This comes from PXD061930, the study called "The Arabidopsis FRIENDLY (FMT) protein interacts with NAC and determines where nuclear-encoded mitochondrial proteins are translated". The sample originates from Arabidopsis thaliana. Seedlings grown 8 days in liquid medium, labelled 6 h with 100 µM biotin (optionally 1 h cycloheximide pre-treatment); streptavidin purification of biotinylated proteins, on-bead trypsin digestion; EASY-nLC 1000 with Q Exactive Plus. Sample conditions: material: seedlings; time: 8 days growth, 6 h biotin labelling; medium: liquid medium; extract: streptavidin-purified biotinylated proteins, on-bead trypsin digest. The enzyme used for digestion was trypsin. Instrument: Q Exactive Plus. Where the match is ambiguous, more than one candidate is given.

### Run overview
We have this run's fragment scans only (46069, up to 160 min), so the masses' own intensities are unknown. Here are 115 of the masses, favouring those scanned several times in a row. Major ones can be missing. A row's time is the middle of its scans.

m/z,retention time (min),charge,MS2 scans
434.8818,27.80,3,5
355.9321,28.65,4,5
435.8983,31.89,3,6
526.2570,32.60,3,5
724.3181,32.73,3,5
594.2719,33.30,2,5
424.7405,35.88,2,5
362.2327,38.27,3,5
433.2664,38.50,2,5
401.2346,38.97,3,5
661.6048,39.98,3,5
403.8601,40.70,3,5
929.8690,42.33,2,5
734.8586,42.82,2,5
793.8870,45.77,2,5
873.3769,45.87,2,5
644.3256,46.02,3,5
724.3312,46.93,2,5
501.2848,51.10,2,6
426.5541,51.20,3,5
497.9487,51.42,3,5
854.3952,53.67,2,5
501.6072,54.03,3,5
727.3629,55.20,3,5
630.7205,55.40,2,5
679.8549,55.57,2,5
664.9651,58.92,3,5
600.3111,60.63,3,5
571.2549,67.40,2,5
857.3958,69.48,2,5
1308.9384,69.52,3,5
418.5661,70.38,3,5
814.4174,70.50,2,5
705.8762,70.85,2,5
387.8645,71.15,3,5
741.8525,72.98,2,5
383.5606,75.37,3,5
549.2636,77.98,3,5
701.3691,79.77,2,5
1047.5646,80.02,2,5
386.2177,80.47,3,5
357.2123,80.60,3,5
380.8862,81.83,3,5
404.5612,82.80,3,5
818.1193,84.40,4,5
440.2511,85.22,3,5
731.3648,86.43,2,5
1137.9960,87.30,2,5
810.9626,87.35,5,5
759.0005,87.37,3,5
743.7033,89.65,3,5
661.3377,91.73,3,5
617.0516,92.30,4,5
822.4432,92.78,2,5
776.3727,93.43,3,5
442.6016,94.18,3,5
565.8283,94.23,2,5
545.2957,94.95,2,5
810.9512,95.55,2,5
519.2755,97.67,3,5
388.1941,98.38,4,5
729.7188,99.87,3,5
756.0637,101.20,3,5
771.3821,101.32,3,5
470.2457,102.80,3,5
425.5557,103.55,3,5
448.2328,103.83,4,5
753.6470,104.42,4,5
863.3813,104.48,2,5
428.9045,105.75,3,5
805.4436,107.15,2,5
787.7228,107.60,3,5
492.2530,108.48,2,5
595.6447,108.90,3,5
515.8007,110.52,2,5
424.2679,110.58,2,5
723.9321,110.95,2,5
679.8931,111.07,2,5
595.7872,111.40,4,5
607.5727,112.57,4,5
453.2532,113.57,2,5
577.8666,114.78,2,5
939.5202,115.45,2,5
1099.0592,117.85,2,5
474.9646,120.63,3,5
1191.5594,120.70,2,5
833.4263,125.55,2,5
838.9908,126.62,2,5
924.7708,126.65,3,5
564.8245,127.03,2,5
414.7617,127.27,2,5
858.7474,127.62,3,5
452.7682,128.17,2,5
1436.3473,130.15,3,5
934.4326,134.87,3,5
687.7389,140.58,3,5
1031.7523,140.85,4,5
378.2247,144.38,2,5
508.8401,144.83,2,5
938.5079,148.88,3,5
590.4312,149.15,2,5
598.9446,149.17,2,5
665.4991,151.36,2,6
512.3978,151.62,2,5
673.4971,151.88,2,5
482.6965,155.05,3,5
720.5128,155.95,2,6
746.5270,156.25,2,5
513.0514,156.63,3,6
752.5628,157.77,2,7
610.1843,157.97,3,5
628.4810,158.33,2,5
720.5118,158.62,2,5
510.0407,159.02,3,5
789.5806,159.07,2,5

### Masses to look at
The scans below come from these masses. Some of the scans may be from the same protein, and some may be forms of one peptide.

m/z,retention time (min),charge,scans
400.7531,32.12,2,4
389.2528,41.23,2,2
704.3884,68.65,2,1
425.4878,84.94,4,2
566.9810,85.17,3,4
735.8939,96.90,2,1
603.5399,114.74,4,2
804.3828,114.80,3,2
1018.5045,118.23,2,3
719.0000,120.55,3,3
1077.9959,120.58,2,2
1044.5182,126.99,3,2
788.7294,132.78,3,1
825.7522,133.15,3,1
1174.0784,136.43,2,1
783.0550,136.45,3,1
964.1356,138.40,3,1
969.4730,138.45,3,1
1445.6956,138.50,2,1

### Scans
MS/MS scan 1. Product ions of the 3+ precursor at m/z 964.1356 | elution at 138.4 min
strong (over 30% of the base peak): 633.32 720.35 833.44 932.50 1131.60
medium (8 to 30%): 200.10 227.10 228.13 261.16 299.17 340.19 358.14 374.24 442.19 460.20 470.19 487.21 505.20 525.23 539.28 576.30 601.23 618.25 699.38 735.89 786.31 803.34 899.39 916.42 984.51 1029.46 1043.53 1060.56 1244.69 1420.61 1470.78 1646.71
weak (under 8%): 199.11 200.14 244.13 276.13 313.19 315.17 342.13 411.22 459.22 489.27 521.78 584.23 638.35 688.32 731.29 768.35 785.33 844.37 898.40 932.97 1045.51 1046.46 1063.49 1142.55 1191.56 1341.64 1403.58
What it could be:
- GDSNLMGQLFQNDPELAQVISGSDLNK	0.99
What each peak is: 199.11 int PE-CO, 200.10 int AQ, 200.14 int NL-CO, 227.10 int PE, 228.13 int NL, 244.13 y2-NH3+, 261.16 y2+, 276.13 int FQ, 299.17 int GQL, 313.19 int LAQ, 315.17 int SNL, 340.19 int PEL, 342.13 int DPE, 358.14 int QND, 374.24 y3+, 411.22 int PELA, 459.22 a5+, 470.19 b5-NH3+, 487.21 b5+, 489.27 y4+, 505.20 int FQND, 521.78 y10-H2O++, 539.28 int PELAQ, 576.30 y5+, 601.23 b6-NH3+, 618.25 b6+, 633.32 y6+, 638.35 int PELAQV, 720.35 y7+, 735.89 y14++, 786.31 b8-NH3+, 833.44 y8+, 898.40 b9-H2O+, 899.39 b9-NH3+, 916.42 b9+, 932.50 y9+, 1043.53 y10-NH3+, 1046.46 b10-NH3+, 1060.56 y10+, 1063.49 b10+, 1131.60 y11+, 1191.56 b11+, 1244.69 y12+, 1403.58 b13-NH3+, 1420.61 b13+, 1470.78 y14+, 1646.71 b15+

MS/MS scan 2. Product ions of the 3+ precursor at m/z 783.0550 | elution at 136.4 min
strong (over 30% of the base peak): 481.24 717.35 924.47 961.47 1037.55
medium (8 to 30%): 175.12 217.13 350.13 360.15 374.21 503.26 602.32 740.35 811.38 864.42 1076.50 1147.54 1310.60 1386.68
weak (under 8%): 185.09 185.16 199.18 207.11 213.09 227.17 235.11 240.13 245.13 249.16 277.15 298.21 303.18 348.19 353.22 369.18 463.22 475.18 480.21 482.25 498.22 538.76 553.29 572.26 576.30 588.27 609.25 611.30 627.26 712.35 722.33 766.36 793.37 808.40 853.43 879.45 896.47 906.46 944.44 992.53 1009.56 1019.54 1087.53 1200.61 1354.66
What it could be:
- [Gln->pyro-Glu]-QKEEELALLYADPFDVEAQR	0.99
What each peak is: 175.12 y1+, 185.09 b3++, 199.18 int LL-CO, 207.11 int YA-CO, 213.09 int DP, 217.13 int PF-CO, 227.17 int LL, 235.11 int YA, 240.13 b2+, 245.13 int PF, 249.16 int LY-CO, 277.15 int LY, 298.21 int LAL, 303.18 y2+, 348.19 int LYA, 350.13 int YAD, 360.15 int DPF, 369.18 b3+, 374.21 y3+, 463.22 int LYAD, 475.18 int DPFD, 480.21 b4-H2O+, 481.24 y8++, 498.22 b4+, 503.26 y4+, 538.76 y9++, 588.27 int PFDVE, 602.32 y5+, 609.25 b5-H2O+, 627.26 b5+, 712.35 y12++, 717.35 y6+, 722.33 b6-H2O+, 740.35 b6+, 793.37 b7-H2O+, 811.38 b7+, 864.42 y7+, 896.47 a8+, 906.46 b8-H2O+, 924.47 b8+, 944.44 y8-NH3+, 961.47 y8+, 1009.56 a9+, 1019.54 b9-H2O+, 1037.55 b9+, 1076.50 y9+, 1147.54 y10+, 1200.61 b10+, 1310.60 y11+, 1386.68 b12+

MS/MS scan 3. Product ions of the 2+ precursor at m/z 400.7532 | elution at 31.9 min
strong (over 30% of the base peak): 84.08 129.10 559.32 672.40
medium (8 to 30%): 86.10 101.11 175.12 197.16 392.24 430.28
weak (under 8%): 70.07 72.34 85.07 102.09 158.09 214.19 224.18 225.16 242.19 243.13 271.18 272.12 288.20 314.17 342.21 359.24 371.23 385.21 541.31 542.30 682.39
What it could be:
- KIEAAIR	0.99
What each peak is: 84.08 immonium K-NH3, 86.10 immonium L/I, 101.11 a1+, 158.09 y1-NH3+, 175.12 y1+, 214.19 a2+, 224.18 b2-H2O+, 225.16 b2-NH3+, 242.19 b2+, 243.13 int IE, 271.18 y2-NH3+, 272.12 int EAA, 288.20 y2+, 314.17 int IEA, 342.21 y3-NH3+, 359.24 y3+, 371.23 b3+, 385.21 int IEAA, 392.24 p-NH3++, 430.28 y4+, 541.31 y5-H2O+, 559.32 y5+, 672.40 y6+

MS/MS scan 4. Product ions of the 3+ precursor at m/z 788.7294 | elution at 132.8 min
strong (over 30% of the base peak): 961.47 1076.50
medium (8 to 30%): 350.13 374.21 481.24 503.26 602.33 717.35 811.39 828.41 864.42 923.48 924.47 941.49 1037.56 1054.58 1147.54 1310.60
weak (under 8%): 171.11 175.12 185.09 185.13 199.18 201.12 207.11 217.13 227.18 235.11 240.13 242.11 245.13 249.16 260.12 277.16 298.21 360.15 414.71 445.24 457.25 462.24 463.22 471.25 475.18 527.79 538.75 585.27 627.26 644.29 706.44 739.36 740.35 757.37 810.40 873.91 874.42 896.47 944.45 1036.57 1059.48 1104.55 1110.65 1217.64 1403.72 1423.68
Compared with scan 2, this peptide measures about 17.02 Da heavier. The peaks in common include scan 2's y6+, y7+, y8+, y8++, y9+, y9++, y10+ and y11+. Moved by the same mass: that scan's b5+ to 644.29, b6+ to 757.37, b7+ to 828.41, b8+ to 941.49, b9+ to 1054.58.
What it could be:
- QKEEELALLYADPFDVEAQR	0.99
What each peak is: 175.12 y1+, 185.09 b3-NH3++, 185.13 int LA, 199.18 int LL-CO, 207.11 int YA-CO, 217.13 int PF-CO, 227.18 int LL, 235.11 int YA, 240.13 b2-NH3+, 245.13 int PF, 249.16 int LY-CO, 277.16 int LY, 298.21 int LAL, 350.13 int YAD, 360.15 int DPF, 374.21 y3+, 414.71 b7++, 462.24 b8-H2O++, 463.22 int LYAD, 471.25 b8++, 475.18 int DPFD, 481.24 y8++, 503.26 y4+, 527.79 b9++, 538.75 y9++, 602.33 y5+, 627.26 b5-NH3+, 644.29 b5+, 717.35 y6+, 739.36 b6-H2O+, 740.35 b6-NH3+, 757.37 b6+, 810.40 b7-H2O+, 811.39 b7-NH3+, 828.41 b7+, 864.42 y7+, 923.48 b8-H2O+, 924.47 b8-NH3+, 941.49 b8+, 944.45 y8-NH3+, 961.47 y8+, 1036.57 b9-H2O+, 1037.56 b9-NH3+, 1054.58 b9+, 1076.50 y9+, 1147.54 y10+, 1217.64 b10+, 1310.60 y11+, 1403.72 b12+, 1423.68 y12+

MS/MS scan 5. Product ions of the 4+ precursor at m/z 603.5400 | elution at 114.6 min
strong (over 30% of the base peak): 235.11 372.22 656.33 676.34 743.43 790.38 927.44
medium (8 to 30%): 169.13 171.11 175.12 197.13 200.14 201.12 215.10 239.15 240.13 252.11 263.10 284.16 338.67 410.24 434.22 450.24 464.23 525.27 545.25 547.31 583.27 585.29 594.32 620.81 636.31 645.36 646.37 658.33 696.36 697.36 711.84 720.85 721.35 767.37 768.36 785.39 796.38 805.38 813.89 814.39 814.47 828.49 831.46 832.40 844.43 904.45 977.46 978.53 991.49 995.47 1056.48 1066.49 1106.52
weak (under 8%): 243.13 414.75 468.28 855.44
What it could be:
- QKGIDENWEAALEHNPEGFAR	0.99
What each peak is: 171.11 int GI, 175.12 y1+, 239.15 b2-H2O+, 240.13 b2-NH3+, 243.13 int LE, 252.11 int HN, 338.67 y6++, 410.24 b4-NH3+, 450.24 y4+, 464.23 y8++, 525.27 b5-NH3+, 585.29 y10++, 620.81 y11++, 656.33 y12++, 658.33 y6-H2O+, 676.34 y6+, 711.84 y13-H2O++, 720.85 y13++, 721.35 y13++ iso1, 767.37 b7-H2O+, 768.36 b7-NH3+, 785.39 b7+, 790.38 y7+, 805.38 y14-NH3++, 813.89 y14++, 927.44 y8+, 1056.48 y9+
Likely co-fragmented peptide: IHFM[Oxidation]LSSYAPVISAEK (3+), giving 434.22 y4+, 545.25 b4+, 547.31 y5+, 646.37 y6+, 743.43 y7+, 814.47 y8+, 832.40 b7+, 995.47 b8+

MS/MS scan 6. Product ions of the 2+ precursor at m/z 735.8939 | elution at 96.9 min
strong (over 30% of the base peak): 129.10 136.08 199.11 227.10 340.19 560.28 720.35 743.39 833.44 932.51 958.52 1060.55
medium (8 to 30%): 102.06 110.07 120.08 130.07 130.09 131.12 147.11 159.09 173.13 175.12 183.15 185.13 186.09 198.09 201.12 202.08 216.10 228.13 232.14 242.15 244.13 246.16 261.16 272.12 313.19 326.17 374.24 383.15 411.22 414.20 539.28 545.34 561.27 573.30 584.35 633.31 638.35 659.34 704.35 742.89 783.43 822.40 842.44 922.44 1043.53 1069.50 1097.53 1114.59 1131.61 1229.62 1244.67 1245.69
Against scan 1, this peptide measures about 1419.61 Da lighter. Shared peaks include that scan's y3+, y6+, y7+, y8+, y9+, y10+, y11+ and y12+. Moved by the same mass: scan 1's b15+ to 227.10 (b2+ here).
What it could be:
- PELAQVISGSDLNK	0.99
What each peak is: 102.06 immonium E, 129.10 y1-H2O+, 130.09 y1-NH3+, 147.11 y1+, 173.13 int IS-CO, 185.13 int LA, 199.11 a2+, 201.12 int IS, 227.10 b2+, 228.13 int QV, 244.13 y2-NH3+, 261.16 y2+, 313.19 int LAQ, 340.19 b3+, 374.24 y3+, 411.22 b4+, 539.28 b5+, 633.31 y6+, 638.35 b6+, 720.35 y7+, 833.44 y8+, 932.51 y9+, 1043.53 y10-NH3+, 1060.55 y10+, 1097.53 b11+, 1114.59 y11-NH3+, 1131.61 y11+, 1244.67 y12+

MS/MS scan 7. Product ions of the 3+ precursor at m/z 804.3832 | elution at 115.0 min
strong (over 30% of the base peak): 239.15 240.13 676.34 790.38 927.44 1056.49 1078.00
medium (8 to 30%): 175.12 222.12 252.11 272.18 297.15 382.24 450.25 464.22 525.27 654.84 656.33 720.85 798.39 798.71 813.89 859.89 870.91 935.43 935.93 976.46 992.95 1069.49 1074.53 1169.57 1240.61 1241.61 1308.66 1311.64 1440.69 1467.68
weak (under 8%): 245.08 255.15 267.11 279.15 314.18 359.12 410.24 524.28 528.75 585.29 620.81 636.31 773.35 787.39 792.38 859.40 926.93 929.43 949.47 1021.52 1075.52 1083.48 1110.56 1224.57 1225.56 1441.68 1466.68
The same neutral mass as scan 5, in a different charge state and at about the same time. Recurring here: that scan's y8+, y8++, y9+, y10++, y11++, y12++, y13++ and y14++.
What it could be:
- QKGIDENWEAALEHNPEGFAR	0.99
What each peak is: 175.12 y1+, 239.15 b2-H2O+, 240.13 b2-NH3+, 245.08 int DE, 252.11 int HN, 267.11 int EH, 297.15 b3-NH3+, 314.18 b3+, 359.12 int DEN, 410.24 b4-NH3+, 450.25 y4+, 464.22 y8++, 524.28 b5-H2O+, 525.27 b5-NH3+, 528.75 y9++, 585.29 y10++, 620.81 y11++, 656.33 y12++, 676.34 y6+, 720.85 y13++, 773.35 y7-NH3+, 790.38 y7+, 798.39 p-H2O+++, 798.71 p-NH3+++, 813.89 y14++, 859.40 b15-H2O++, 859.89 b15-NH3++, 870.91 y15++, 927.44 y8+, 935.43 y16++, 935.93 y16++ iso1, 992.95 y17++, 1056.49 y9+, 1069.49 y19-NH3++, 1078.00 y19++, 1169.57 y10+, 1224.57 b11-H2O+, 1225.56 b11-NH3+, 1240.61 y11+, 1241.61 y11+ iso1, 1311.64 y12+, 1440.69 y13+, 1466.68 b13-H2O+, 1467.68 b13-NH3+

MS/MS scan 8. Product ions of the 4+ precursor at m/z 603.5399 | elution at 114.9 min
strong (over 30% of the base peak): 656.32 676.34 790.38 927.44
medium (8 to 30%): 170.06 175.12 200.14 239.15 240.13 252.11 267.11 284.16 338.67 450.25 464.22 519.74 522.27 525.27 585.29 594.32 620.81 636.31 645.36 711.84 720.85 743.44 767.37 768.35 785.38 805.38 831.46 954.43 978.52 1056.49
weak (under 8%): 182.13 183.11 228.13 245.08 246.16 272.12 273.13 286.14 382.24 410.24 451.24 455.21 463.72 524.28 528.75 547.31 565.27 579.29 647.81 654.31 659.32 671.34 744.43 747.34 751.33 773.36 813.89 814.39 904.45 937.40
Same precursor as scan 5 and at about the same time. Shared peaks include that scan's y8+, y8++, y9+, y10++, y11++, y12++, y13++ and y14++.
What it could be:
- QKGIDENWEAALEHNPEGFAR	0.99
What each peak is: 175.12 y1+, 239.15 b2-H2O+, 240.13 b2-NH3+, 245.08 int DE, 246.16 y2+, 252.11 int HN, 267.11 int EH, 272.12 int EAA, 286.14 int GID, 338.67 y6++, 410.24 b4-NH3+, 450.25 y4+, 455.21 y8-H2O++, 464.22 y8++, 519.74 y9-H2O++, 524.28 b5-H2O+, 525.27 b5-NH3+, 528.75 y9++, 579.29 y5+, 585.29 y10++, 620.81 y11++, 647.81 y12-NH3++, 654.31 b6-NH3+, 656.32 y12++, 659.32 y6-NH3+, 671.34 b6+, 676.34 y6+, 711.84 y13-H2O++, 720.85 y13++, 767.37 b7-H2O+, 768.35 b7-NH3+, 773.36 y7-NH3+, 785.38 b7+, 790.38 y7+, 813.89 y14++, 814.39 y14++ iso1, 927.44 y8+, 954.43 b8-NH3+, 1056.49 y9+

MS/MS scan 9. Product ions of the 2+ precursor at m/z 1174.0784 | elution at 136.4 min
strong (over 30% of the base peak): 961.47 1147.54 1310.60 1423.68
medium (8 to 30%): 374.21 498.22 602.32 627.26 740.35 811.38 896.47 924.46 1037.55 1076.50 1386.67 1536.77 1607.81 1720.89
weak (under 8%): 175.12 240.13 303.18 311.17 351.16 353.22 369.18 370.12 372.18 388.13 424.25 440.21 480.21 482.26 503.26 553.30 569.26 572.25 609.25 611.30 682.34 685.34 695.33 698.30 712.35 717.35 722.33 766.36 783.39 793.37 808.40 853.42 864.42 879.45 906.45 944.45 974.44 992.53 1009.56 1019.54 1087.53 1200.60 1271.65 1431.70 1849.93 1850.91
Same neutral mass as scan 2, in a different charge state and at about the same time. Recurring here: scan 2's y5+, y6+, y7+, y8+, y9+, y10+, y11+ and y12++.
What it could be:
- [Gln->pyro-Glu]-QKEEELALLYADPFDVEAQR	0.99
What each peak is: 175.12 y1+, 240.13 b2+, 303.18 y2+, 351.16 b3-H2O+, 369.18 b3+, 370.12 int EEE-H2O, 372.18 int EEL, 374.21 y3+, 388.13 int EEE, 480.21 b4-H2O+, 498.22 b4+, 503.26 y4+, 602.32 y5+, 609.25 b5-H2O+, 627.26 b5+, 712.35 y12++, 717.35 y6+, 722.33 b6-H2O+, 740.35 b6+, 783.39 a7+, 793.37 b7-H2O+, 811.38 b7+, 864.42 y7+, 896.47 a8+, 906.45 b8-H2O+, 924.46 b8+, 944.45 y8-NH3+, 961.47 y8+, 1009.56 a9+, 1019.54 b9-H2O+, 1037.55 b9+, 1076.50 y9+, 1147.54 y10+, 1200.60 b10+, 1271.65 b11+, 1310.60 y11+, 1386.67 b12+, 1423.68 y12+, 1536.77 y13+, 1607.81 y14+, 1720.89 y15+, 1849.93 y16+

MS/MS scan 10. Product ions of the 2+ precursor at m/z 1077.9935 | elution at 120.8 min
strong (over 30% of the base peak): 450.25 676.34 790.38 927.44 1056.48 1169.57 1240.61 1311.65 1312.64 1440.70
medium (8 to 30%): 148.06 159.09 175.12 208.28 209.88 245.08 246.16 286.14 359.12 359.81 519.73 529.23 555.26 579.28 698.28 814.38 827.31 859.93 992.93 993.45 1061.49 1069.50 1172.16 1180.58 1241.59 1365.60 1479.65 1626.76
Relative to scan 7, this peptide measures about 256.16 Da lighter. The peaks in common include scan 7's y7+, y8+, y9+, y10+, y11+, y12+, y13+ and y17++.
What it could be:
- GIDENWEAALEHNPEGFAR	0.99
What each peak is: 159.09 immonium W, 175.12 y1+, 245.08 int DE, 246.16 y2+, 286.14 b3+, 359.12 int DEN, 450.25 y4+, 529.23 b5+, 579.28 y5+, 676.34 y6+, 698.28 b6-NH3+, 790.38 y7+, 827.31 b7-NH3+, 927.44 y8+, 992.93 y17++, 1056.48 y9+, 1069.50 p-NH3++, 1169.57 y10+, 1240.61 y11+, 1311.65 y12+, 1365.60 b12+, 1440.70 y13+, 1479.65 b13+, 1626.76 y14+

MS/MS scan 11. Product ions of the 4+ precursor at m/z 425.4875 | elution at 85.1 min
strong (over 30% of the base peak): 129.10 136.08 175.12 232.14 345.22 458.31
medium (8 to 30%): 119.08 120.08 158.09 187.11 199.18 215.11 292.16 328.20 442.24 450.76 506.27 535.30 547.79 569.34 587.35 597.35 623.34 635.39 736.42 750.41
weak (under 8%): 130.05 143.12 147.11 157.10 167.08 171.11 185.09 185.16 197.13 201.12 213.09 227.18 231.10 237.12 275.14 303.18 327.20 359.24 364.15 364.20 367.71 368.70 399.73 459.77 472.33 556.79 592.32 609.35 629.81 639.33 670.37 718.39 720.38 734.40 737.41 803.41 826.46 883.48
What it could be:
- YKGIAHGVGQTEILGR	0.98
What each peak is: 129.10 int GV-CO, 136.08 immonium Y, 143.12 int GI-CO, 157.10 int GV, 158.09 y1-NH3+, 171.11 int GI, 175.12 y1+, 199.18 int IL-CO, 213.09 int TE-H2O, 215.11 y2-NH3+, 227.18 int IL, 231.10 int TE, 232.14 y2+, 275.14 b2-NH3+, 292.16 b2+, 328.20 y3-NH3+, 345.22 y3+, 364.20 b7++, 442.24 b9++, 458.31 y4+, 506.27 b10++, 547.79 b11-H2O++, 556.79 b11++, 569.34 y5-H2O+, 587.35 y5+, 670.37 b6+, 734.40 b14++, 826.46 b8+, 883.48 b9+

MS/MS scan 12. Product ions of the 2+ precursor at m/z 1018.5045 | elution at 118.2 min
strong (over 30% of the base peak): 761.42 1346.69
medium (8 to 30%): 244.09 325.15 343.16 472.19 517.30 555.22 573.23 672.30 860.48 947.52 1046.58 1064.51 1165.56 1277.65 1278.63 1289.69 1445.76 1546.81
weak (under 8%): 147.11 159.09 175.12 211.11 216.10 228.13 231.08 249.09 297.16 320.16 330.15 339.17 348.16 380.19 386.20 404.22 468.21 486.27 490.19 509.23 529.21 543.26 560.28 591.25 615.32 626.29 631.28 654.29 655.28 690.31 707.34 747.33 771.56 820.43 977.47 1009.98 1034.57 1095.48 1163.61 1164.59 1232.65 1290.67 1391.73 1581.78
What it could be:
- ENVM[Oxidation]TVGGGEVSVPFLQEK	0.99
What each peak is: 147.11 y1+, 216.10 a2+, 231.08 int M[Oxidation]T-H2O, 244.09 b2+, 249.09 int M[Oxidation]T, 325.15 b3-H2O+, 330.15 int VM[Oxidation]T-H2O, 343.16 b3+, 348.16 int VM[Oxidation]T, 386.20 y3-H2O+, 404.22 y3+, 472.19 b4-H2O+, 486.27 int PFLQ, 490.19 b4+, 517.30 y4+, 573.23 b5-H2O+, 591.25 b5+, 615.32 int PFLQE, 672.30 b6-H2O+, 690.31 b6+, 747.33 b7+, 761.42 y6+, 860.48 y7+, 947.52 y8+, 1009.98 p-NH3++, 1046.58 y9+, 1232.65 y11+, 1289.69 y12+, 1346.69 y13+, 1445.76 y14+, 1546.81 y15+

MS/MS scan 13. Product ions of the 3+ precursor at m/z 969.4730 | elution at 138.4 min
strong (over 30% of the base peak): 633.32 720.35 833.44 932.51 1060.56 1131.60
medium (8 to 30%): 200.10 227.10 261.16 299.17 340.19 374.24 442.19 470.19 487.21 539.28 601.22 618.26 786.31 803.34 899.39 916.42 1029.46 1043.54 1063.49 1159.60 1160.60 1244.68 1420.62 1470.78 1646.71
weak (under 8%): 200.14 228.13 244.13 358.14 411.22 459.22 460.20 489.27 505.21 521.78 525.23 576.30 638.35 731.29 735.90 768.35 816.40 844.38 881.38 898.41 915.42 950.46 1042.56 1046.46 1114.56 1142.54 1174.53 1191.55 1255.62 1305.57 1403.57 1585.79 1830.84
Against scan 1, this peptide measures about 16.01 Da heavier. Shared peaks include that scan's y5+, y6+, y7+, y8+, y9+, y10+, y11+ and y12+.
What it could be:
- GDSNLMGQLFQNDP[Oxidation]ELAQVISGSDLNK	0.90
What each peak is: 200.10 int AQ, 200.14 int NL-CO, 228.13 int NL, 244.13 y2-NH3+, 261.16 y2+, 299.17 int GQL, 358.14 int QND, 374.24 y3+, 459.22 a5+, 470.19 b5-NH3+, 487.21 b5+, 489.27 y4+, 505.21 int FQND, 521.78 y10-H2O++, 576.30 y5+, 601.22 b6-NH3+, 618.26 b6+, 633.32 y6+, 720.35 y7+, 786.31 b8-NH3+, 803.34 b8+, 833.44 y8+, 898.41 b9-H2O+, 899.39 b9-NH3+, 916.42 b9+, 932.51 y9+, 950.46 y26+++, 1042.56 y10-H2O+, 1043.54 y10-NH3+, 1046.46 b10-NH3+, 1060.56 y10+, 1063.49 b10+, 1114.56 y11-NH3+, 1131.60 y11+, 1191.55 b11+, 1244.68 y12+, 1420.62 b13+

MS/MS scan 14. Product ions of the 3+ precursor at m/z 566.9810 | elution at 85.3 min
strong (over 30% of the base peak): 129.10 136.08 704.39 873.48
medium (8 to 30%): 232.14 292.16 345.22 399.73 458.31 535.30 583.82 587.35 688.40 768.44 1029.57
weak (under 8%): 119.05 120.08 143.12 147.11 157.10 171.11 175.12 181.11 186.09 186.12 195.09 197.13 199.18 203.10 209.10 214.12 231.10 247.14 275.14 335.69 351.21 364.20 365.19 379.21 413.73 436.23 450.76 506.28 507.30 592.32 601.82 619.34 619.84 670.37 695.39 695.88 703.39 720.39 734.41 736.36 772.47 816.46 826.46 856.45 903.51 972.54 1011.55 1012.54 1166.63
The same neutral mass as scan 11, at another charge and at about the same time. The peaks in common include that scan's b8+, b10++, b14++, y1+, y2+, y3+, y4+ and y5+.
What it could be:
- YKGIAHGVGQTEILGR	0.99
What each peak is: 129.10 int GV-CO, 136.08 immonium Y, 143.12 int GI-CO, 157.10 int GV, 171.11 int GI, 175.12 y1+, 181.11 int AH-CO, 186.09 int GQ, 186.12 int KG, 195.09 int HG, 203.10 int TE-CO, 209.10 int AH, 214.12 int GVG, 231.10 int TE, 232.14 y2+, 275.14 b2-NH3+, 292.16 b2+, 335.69 b6++, 345.22 y3+, 364.20 b7++, 365.19 int AHGV, 379.21 int GIAH, 413.73 b8++, 458.31 y4+, 506.28 b10++, 583.82 y11++, 587.35 y5+, 619.34 y12++, 619.84 y12++ iso1, 670.37 b6+, 688.40 y6+, 695.39 y14-H2O++, 695.88 y14-NH3++, 704.39 y14++, 734.41 b14++, 768.44 y15++, 816.46 y7+, 826.46 b8+, 856.45 y8-NH3+, 873.48 y8+, 972.54 y9+, 1011.55 b10+, 1012.54 y10-NH3+, 1029.57 y10+, 1166.63 y11+

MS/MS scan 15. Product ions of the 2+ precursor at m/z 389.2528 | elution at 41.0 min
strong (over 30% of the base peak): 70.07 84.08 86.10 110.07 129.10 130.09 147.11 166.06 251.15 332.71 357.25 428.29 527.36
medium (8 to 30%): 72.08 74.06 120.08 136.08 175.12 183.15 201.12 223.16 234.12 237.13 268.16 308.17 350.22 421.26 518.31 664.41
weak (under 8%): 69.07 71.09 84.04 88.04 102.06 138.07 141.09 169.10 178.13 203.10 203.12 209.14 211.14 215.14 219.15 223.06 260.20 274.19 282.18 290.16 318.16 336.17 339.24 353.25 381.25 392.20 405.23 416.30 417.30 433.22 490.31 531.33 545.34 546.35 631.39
What it could be:
- IHVAPIK	0.99
What each peak is: 70.07 immonium P, 72.08 immonium V, 84.08 immonium K-NH3, 86.10 immonium L/I, 110.07 immonium H, 129.10 y1-H2O+, 130.09 y1-NH3+, 147.11 y1+, 169.10 int AP, 183.15 int PI-CO, 209.14 int HV-CO, 211.14 int PI, 223.16 a2+, 237.13 int HV, 251.15 b2+, 260.20 y2+, 268.16 int VAP, 282.18 int API, 308.17 int HVA, 332.71 y6++, 339.24 y3-H2O+, 350.22 b3+, 357.25 y3+, 381.25 int VAPI, 405.23 int HVAP, 421.26 b4+, 428.29 y4+, 490.31 a5+, 518.31 b5+, 527.36 y5+, 631.39 b6+, 664.41 y6+

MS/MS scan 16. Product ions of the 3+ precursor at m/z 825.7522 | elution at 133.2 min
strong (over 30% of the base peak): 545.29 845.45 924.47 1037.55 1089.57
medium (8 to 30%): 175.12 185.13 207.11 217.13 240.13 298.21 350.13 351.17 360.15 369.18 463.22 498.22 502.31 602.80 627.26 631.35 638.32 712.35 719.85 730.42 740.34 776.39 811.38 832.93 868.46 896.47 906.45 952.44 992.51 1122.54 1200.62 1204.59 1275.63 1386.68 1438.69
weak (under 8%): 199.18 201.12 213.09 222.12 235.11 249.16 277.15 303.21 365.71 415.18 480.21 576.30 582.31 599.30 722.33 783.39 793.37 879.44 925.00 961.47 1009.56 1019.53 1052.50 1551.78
Relative to scan 2, the neutral mass is about 128.09 Da heavier. Recurring here: that scan's b4+, b5+, b6+, b7+, b8+, b9+, b10+ and b12+. Shifted by that mass: that scan's y1+ to 303.21 (y2+ here), y3+ to 502.31 (y4+ here), y4+ to 631.35 (y5+ here), y5+ to 730.42 (y6+ here), y6+ to 845.45 (y7+ here).
What it could be:
- [Gln->pyro-Glu]-QKEEELALLYADPFDVEAQRK	0.99
What each peak is: 185.13 int LA, 207.11 int YA-CO, 213.09 int DP, 222.12 b2-H2O+, 235.11 int YA, 240.13 b2+, 249.16 int LY-CO, 277.15 int LY, 298.21 int LAL, 303.21 y2+, 350.13 int YAD, 351.17 b3-H2O+, 360.15 int DPF, 365.71 y6++, 369.18 b3+, 415.18 int DVEA, 463.22 int LYAD, 480.21 b4-H2O+, 498.22 b4+, 502.31 y4+, 545.29 y9++, 602.80 y10++, 627.26 b5+, 631.35 y5+, 638.32 y11++, 712.35 a6+, 719.85 y12++, 722.33 b6-H2O+, 730.42 y6+, 740.34 b6+, 776.39 y13++, 783.39 a7+, 793.37 b7-H2O+, 811.38 b7+, 832.93 y14++, 845.45 y7+, 868.46 y15++, 896.47 a8+, 906.45 b8-H2O+, 924.47 b8+, 925.00 y16++, 992.51 y8+, 1009.56 a9+, 1037.55 b9+, 1089.57 y9+, 1200.62 b10+, 1204.59 y10+, 1275.63 y11+, 1386.68 b12+, 1438.69 y12+, 1551.78 y13+

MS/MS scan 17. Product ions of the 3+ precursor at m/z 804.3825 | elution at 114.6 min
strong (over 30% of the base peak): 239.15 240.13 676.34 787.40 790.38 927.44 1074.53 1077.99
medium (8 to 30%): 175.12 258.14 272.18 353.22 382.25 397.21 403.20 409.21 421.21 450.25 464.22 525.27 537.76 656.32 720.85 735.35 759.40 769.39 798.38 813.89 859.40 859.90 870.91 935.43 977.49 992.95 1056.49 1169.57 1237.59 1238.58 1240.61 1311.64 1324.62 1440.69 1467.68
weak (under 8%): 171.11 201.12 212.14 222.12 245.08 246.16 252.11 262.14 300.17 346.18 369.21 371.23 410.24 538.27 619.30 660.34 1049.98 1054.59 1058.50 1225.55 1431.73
Same precursor as scan 7 and at about the same time. The peaks in common include scan 7's y12++, y13+, y13++, y14++, y15++, y16++, y17++ and y19++.
What it could be:
- QKGIDENWEAALEHNPEGFAR	0.99
What each peak is: 171.11 int GI, 175.12 y1+, 239.15 b2-H2O+, 240.13 b2-NH3+, 245.08 int DE, 246.16 y2+, 252.11 int HN, 410.24 b4-NH3+, 450.25 y4+, 464.22 y8++, 525.27 b5-NH3+, 656.32 y12++, 676.34 y6+, 720.85 y13++, 790.38 y7+, 798.38 p-H2O+++, 813.89 y14++, 859.40 b15-H2O++, 859.90 b15-NH3++, 870.91 y15++, 927.44 y8+, 935.43 y16++, 992.95 y17++, 1056.49 y9+, 1077.99 y19++, 1169.57 y10+, 1225.55 b11-NH3+, 1240.61 y11+, 1311.64 y12+, 1440.69 y13+, 1467.68 b13-NH3+

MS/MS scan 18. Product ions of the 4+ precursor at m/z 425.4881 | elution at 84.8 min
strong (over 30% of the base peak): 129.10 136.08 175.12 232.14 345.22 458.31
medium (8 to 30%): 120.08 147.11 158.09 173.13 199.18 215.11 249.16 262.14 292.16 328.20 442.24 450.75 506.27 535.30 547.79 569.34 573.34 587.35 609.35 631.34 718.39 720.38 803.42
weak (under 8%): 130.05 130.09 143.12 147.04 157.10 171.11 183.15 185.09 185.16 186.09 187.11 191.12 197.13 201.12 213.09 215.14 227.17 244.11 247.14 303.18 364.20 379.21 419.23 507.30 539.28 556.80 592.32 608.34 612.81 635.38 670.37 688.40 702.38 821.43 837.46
The same neutral mass as scan 14, at another charge. The peaks in common include scan 14's b7++, b10++, y1+, y2+, y3+, y4+, y5+ and y6+.
What it could be:
- YKGIAHGVGQTEILGR	0.98
What each peak is: 129.10 int GV-CO, 136.08 immonium Y, 143.12 int GI-CO, 157.10 int GV, 158.09 y1-NH3+, 171.11 int GI, 175.12 y1+, 186.09 int GQ, 199.18 int IL-CO, 215.11 y2-NH3+, 227.17 int IL, 232.14 y2+, 292.16 b2+, 328.20 y3-NH3+, 345.22 y3+, 364.20 b7++, 379.21 int GIAH, 442.24 b9++, 458.31 y4+, 506.27 b10++, 547.79 b11-H2O++, 556.80 b11++, 569.34 y5-H2O+, 587.35 y5+, 612.81 b12-NH3++, 670.37 b6+, 688.40 y6+

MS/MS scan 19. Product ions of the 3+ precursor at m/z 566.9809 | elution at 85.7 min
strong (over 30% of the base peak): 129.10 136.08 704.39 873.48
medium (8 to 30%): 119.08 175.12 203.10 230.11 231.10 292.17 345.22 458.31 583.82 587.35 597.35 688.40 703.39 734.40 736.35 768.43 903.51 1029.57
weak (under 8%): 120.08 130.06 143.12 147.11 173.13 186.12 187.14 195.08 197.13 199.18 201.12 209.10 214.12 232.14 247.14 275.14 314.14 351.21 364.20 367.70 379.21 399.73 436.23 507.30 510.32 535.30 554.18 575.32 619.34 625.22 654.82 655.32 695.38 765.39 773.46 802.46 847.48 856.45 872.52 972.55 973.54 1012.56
Same neutral mass as scan 11, at another charge. Shared peaks include that scan's b2+, b7++, b14++, y1+, y2+, y3+, y4+ and y5+.
What it could be:
- YKGIAHGVGQTEILGR	0.99
What each peak is: 136.08 immonium Y, 175.12 y1+, 186.12 int KG, 203.10 int TE-CO, 209.10 int AH, 214.12 int GVG, 230.11 int QT, 231.10 int TE, 232.14 y2+, 275.14 b2-NH3+, 292.17 b2+, 345.22 y3+, 364.20 b7++, 379.21 int GIAH, 458.31 y4+, 583.82 y11++, 587.35 y5+, 619.34 y12++, 688.40 y6+, 695.38 y14-H2O++, 704.39 y14++, 734.40 b14++, 768.43 y15++, 856.45 y8-NH3+, 873.48 y8+, 972.55 y9+, 1029.57 y10+

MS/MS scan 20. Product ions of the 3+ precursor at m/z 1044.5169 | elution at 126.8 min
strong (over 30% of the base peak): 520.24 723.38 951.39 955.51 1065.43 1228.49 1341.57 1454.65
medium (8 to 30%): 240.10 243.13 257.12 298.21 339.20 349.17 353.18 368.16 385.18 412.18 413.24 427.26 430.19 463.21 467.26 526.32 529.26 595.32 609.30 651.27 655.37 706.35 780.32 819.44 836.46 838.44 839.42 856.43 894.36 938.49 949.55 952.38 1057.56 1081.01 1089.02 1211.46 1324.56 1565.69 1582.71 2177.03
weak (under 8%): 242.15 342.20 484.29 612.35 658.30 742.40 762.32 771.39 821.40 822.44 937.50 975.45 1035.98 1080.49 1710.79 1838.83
What it could be:
- ALLEVESNVPIQQQQLLYNGNEMGNSDK	0.99
What each peak is: 242.15 int IQ, 243.13 int LE, 257.12 int QQ, 298.21 b3+, 339.20 int PIQ, 342.20 int LEV, 349.17 y3+, 385.18 int QQQ, 427.26 b4+, 430.19 int VESN, 463.21 y4+, 467.26 int PIQQ, 520.24 y5+, 526.32 b5+, 595.32 int PIQQQ, 651.27 y6+, 655.37 b6+, 723.38 int PIQQQQ, 742.40 b7+, 762.32 y7-H2O+, 780.32 y7+, 838.44 b8-H2O+, 839.42 b8-NH3+, 856.43 b8+, 894.36 y8+, 937.50 b9-H2O+, 938.49 b9-NH3+, 951.39 y9+, 955.51 b9+, 1065.43 y10+, 1089.02 y19++, 1211.46 y11-NH3+, 1228.49 y11+, 1324.56 y12-NH3+, 1341.57 y12+, 1454.65 y13+, 1565.69 y14-NH3+, 1582.71 y14+, 1710.79 y15+, 1838.83 y16+, 2177.03 y19+

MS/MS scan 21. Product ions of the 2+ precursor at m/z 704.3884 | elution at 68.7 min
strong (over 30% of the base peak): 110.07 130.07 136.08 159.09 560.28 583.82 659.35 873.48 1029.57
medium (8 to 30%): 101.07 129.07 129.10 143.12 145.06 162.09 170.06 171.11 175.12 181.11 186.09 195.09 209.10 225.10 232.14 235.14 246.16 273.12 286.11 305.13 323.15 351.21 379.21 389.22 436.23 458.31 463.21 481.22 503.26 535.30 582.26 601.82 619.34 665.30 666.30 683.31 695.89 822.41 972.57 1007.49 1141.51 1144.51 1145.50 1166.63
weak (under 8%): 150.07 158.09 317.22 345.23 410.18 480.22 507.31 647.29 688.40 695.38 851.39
Relative to scan 19, this peptide measures about 291.16 Da lighter. The peaks in common include that scan's y2+, y3+, y4+, y6+, y8+, y10+, y11++ and y12++.
What it could be:
- GIAHGVGQTEILGR	0.99
What each peak is: 101.07 immonium Q, 110.07 immonium H, 143.12 a2+, 158.09 y1-NH3+, 171.11 b2+, 175.12 y1+, 232.14 y2+, 345.23 y3+, 351.21 a4+, 379.21 b4+, 436.23 b5+, 458.31 y4+, 507.31 a6+, 535.30 b6+, 583.82 y11++, 619.34 y12++, 688.40 y6+, 695.38 p-H2O++, 695.89 p-NH3++, 873.48 y8+, 1029.57 y10+, 1166.63 y11+

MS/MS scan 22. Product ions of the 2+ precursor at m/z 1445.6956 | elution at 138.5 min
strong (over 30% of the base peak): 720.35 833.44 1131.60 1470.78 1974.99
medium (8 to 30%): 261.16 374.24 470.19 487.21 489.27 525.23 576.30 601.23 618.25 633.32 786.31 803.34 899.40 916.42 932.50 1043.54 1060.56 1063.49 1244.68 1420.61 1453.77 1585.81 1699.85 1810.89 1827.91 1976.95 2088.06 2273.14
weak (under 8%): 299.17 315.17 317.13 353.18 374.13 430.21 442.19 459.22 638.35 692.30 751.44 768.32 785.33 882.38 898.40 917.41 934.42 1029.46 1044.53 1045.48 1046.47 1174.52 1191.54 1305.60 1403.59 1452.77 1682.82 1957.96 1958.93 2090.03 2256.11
The same neutral mass as scan 1, in a different charge state and at about the same time. The peaks in common include that scan's y6+, y7+, y8+, y9+, y10+, y11+, y12+ and y14+.
What it could be:
- GDSNLMGQLFQNDPELAQVISGSDLNK	0.99
What each peak is: 261.16 y2+, 299.17 int GQL, 315.17 int SNL, 317.13 int MGQ, 374.13 b4+, 374.24 y3+, 459.22 a5+, 470.19 b5-NH3+, 487.21 b5+, 489.27 y4+, 576.30 y5+, 601.23 b6-NH3+, 618.25 b6+, 633.32 y6+, 638.35 int PELAQV, 720.35 y7+, 785.33 b8-H2O+, 786.31 b8-NH3+, 803.34 b8+, 833.44 y8+, 898.40 b9-H2O+, 899.40 b9-NH3+, 916.42 b9+, 932.50 y9+, 1043.54 y10-NH3+, 1044.53 y19++, 1045.48 b10-H2O+, 1046.47 b10-NH3+, 1060.56 y10+, 1063.49 b10+, 1131.60 y11+, 1174.52 b11-NH3+, 1191.54 b11+, 1244.68 y12+, 1305.60 b12+, 1403.59 b13-NH3+, 1420.61 b13+, 1452.77 y14-H2O+, 1470.78 y14+, 1585.81 y15+, 1682.82 y16-NH3+, 1699.85 y16+, 1810.89 y17-NH3+, 1827.91 y17+, 1957.96 y18-NH3+, 1974.99 y18+, 2088.06 y19+, 2256.11 y21-NH3+, 2273.14 y21+

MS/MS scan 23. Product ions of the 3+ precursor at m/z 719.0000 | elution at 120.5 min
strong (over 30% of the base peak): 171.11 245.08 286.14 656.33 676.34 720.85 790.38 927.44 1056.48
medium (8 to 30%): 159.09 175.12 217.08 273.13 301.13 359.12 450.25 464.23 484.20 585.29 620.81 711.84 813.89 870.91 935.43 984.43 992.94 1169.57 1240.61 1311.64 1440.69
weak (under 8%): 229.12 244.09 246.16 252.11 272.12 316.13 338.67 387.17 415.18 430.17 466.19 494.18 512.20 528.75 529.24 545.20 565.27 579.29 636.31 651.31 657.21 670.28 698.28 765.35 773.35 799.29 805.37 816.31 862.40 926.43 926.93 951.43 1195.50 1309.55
The same neutral mass as scan 10, in a different charge state and at about the same time. Shared peaks include scan 10's y7+, y8+, y9+, y10+, y11+, y12+, y13+ and y17++.
What it could be:
- GIDENWEAALEHNPEGFAR	0.99
What each peak is: 159.09 immonium W, 171.11 b2+, 175.12 y1+, 217.08 int DE-CO, 244.09 int EN, 245.08 int DE, 246.16 y2+, 252.11 int HN, 272.12 int EAA, 273.13 int NW-CO, 286.14 b3+, 301.13 int NW, 316.13 int WE, 338.67 y6++, 359.12 int DEN, 387.17 int WEA, 415.18 b4+, 430.17 int ENW, 450.25 y4+, 464.23 y8++, 512.20 b5-NH3+, 528.75 y9++, 545.20 int DENW, 579.29 y5+, 585.29 y10++, 620.81 y11++, 656.33 y12++, 676.34 y6+, 698.28 b6-NH3+, 711.84 y13-H2O++, 720.85 y13++, 773.35 y7-NH3+, 790.38 y7+, 805.37 y14-NH3++, 813.89 y14++, 862.40 y15-NH3++, 870.91 y15++, 926.43 y16-H2O++, 926.93 y16-H2O++ iso1, 927.44 y8+, 935.43 y16++, 984.43 y17-NH3++, 992.94 y17++, 1056.48 y9+, 1169.57 y10+, 1240.61 y11+, 1311.64 y12+, 1440.69 y13+

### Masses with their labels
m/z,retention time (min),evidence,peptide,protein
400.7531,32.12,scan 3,KIEAAIR,DDI1
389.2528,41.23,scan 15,IHVAPIK,DDI1
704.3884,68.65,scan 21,GIAHGVGQTEILGR,DDI1
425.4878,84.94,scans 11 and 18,YKGIAHGVGQTEILGR,DDI1
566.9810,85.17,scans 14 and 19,YKGIAHGVGQTEILGR,DDI1
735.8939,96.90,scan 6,PELAQVISGSDLNK,DDI1
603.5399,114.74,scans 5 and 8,QKGIDENWEAALEHNPEGFAR,DDI1
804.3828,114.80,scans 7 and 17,QKGIDENWEAALEHNPEGFAR,DDI1
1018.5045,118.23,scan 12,ENVM[Oxidation]TVGGGEVSVPFLQEK,DDI1
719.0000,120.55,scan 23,GIDENWEAALEHNPEGFAR,DDI1
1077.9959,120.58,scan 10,GIDENWEAALEHNPEGFAR,DDI1
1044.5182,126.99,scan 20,ALLEVESNVPIQQQQLLYNGNEMGNSDK,DDI1
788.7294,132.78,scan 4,QKEEELALLYADPFDVEAQR,DDI1
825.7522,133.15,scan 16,[Gln->pyro-Glu]-QKEEELALLYADPFDVEAQRK,DDI1
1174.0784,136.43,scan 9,[Gln->pyro-Glu]-QKEEELALLYADPFDVEAQR,DDI1
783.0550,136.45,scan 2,[Gln->pyro-Glu]-QKEEELALLYADPFDVEAQR,DDI1
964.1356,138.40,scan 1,GDSNLMGQLFQNDPELAQVISGSDLNK,DDI1
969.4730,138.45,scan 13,GDSNLMGQLFQNDP[Oxidation]ELAQVISGSDLNK,DDI1
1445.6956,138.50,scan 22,GDSNLMGQLFQNDPELAQVISGSDLNK,DDI1

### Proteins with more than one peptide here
- Scans 1, 2, 3, 4, 5, 6, 7, 8, 9, 10, 11, 12, 13, 14, 15, 16, 17, 18, 19, 20, 21, 22 and 23: 12 peptides of Protein DNA-DAMAGE INDUCIBLE 1 (DDI1, Q1EBV4). These scans cover residues 28-55, 107-133, 151-198, 244-266 and 304-322 of its 414 residues.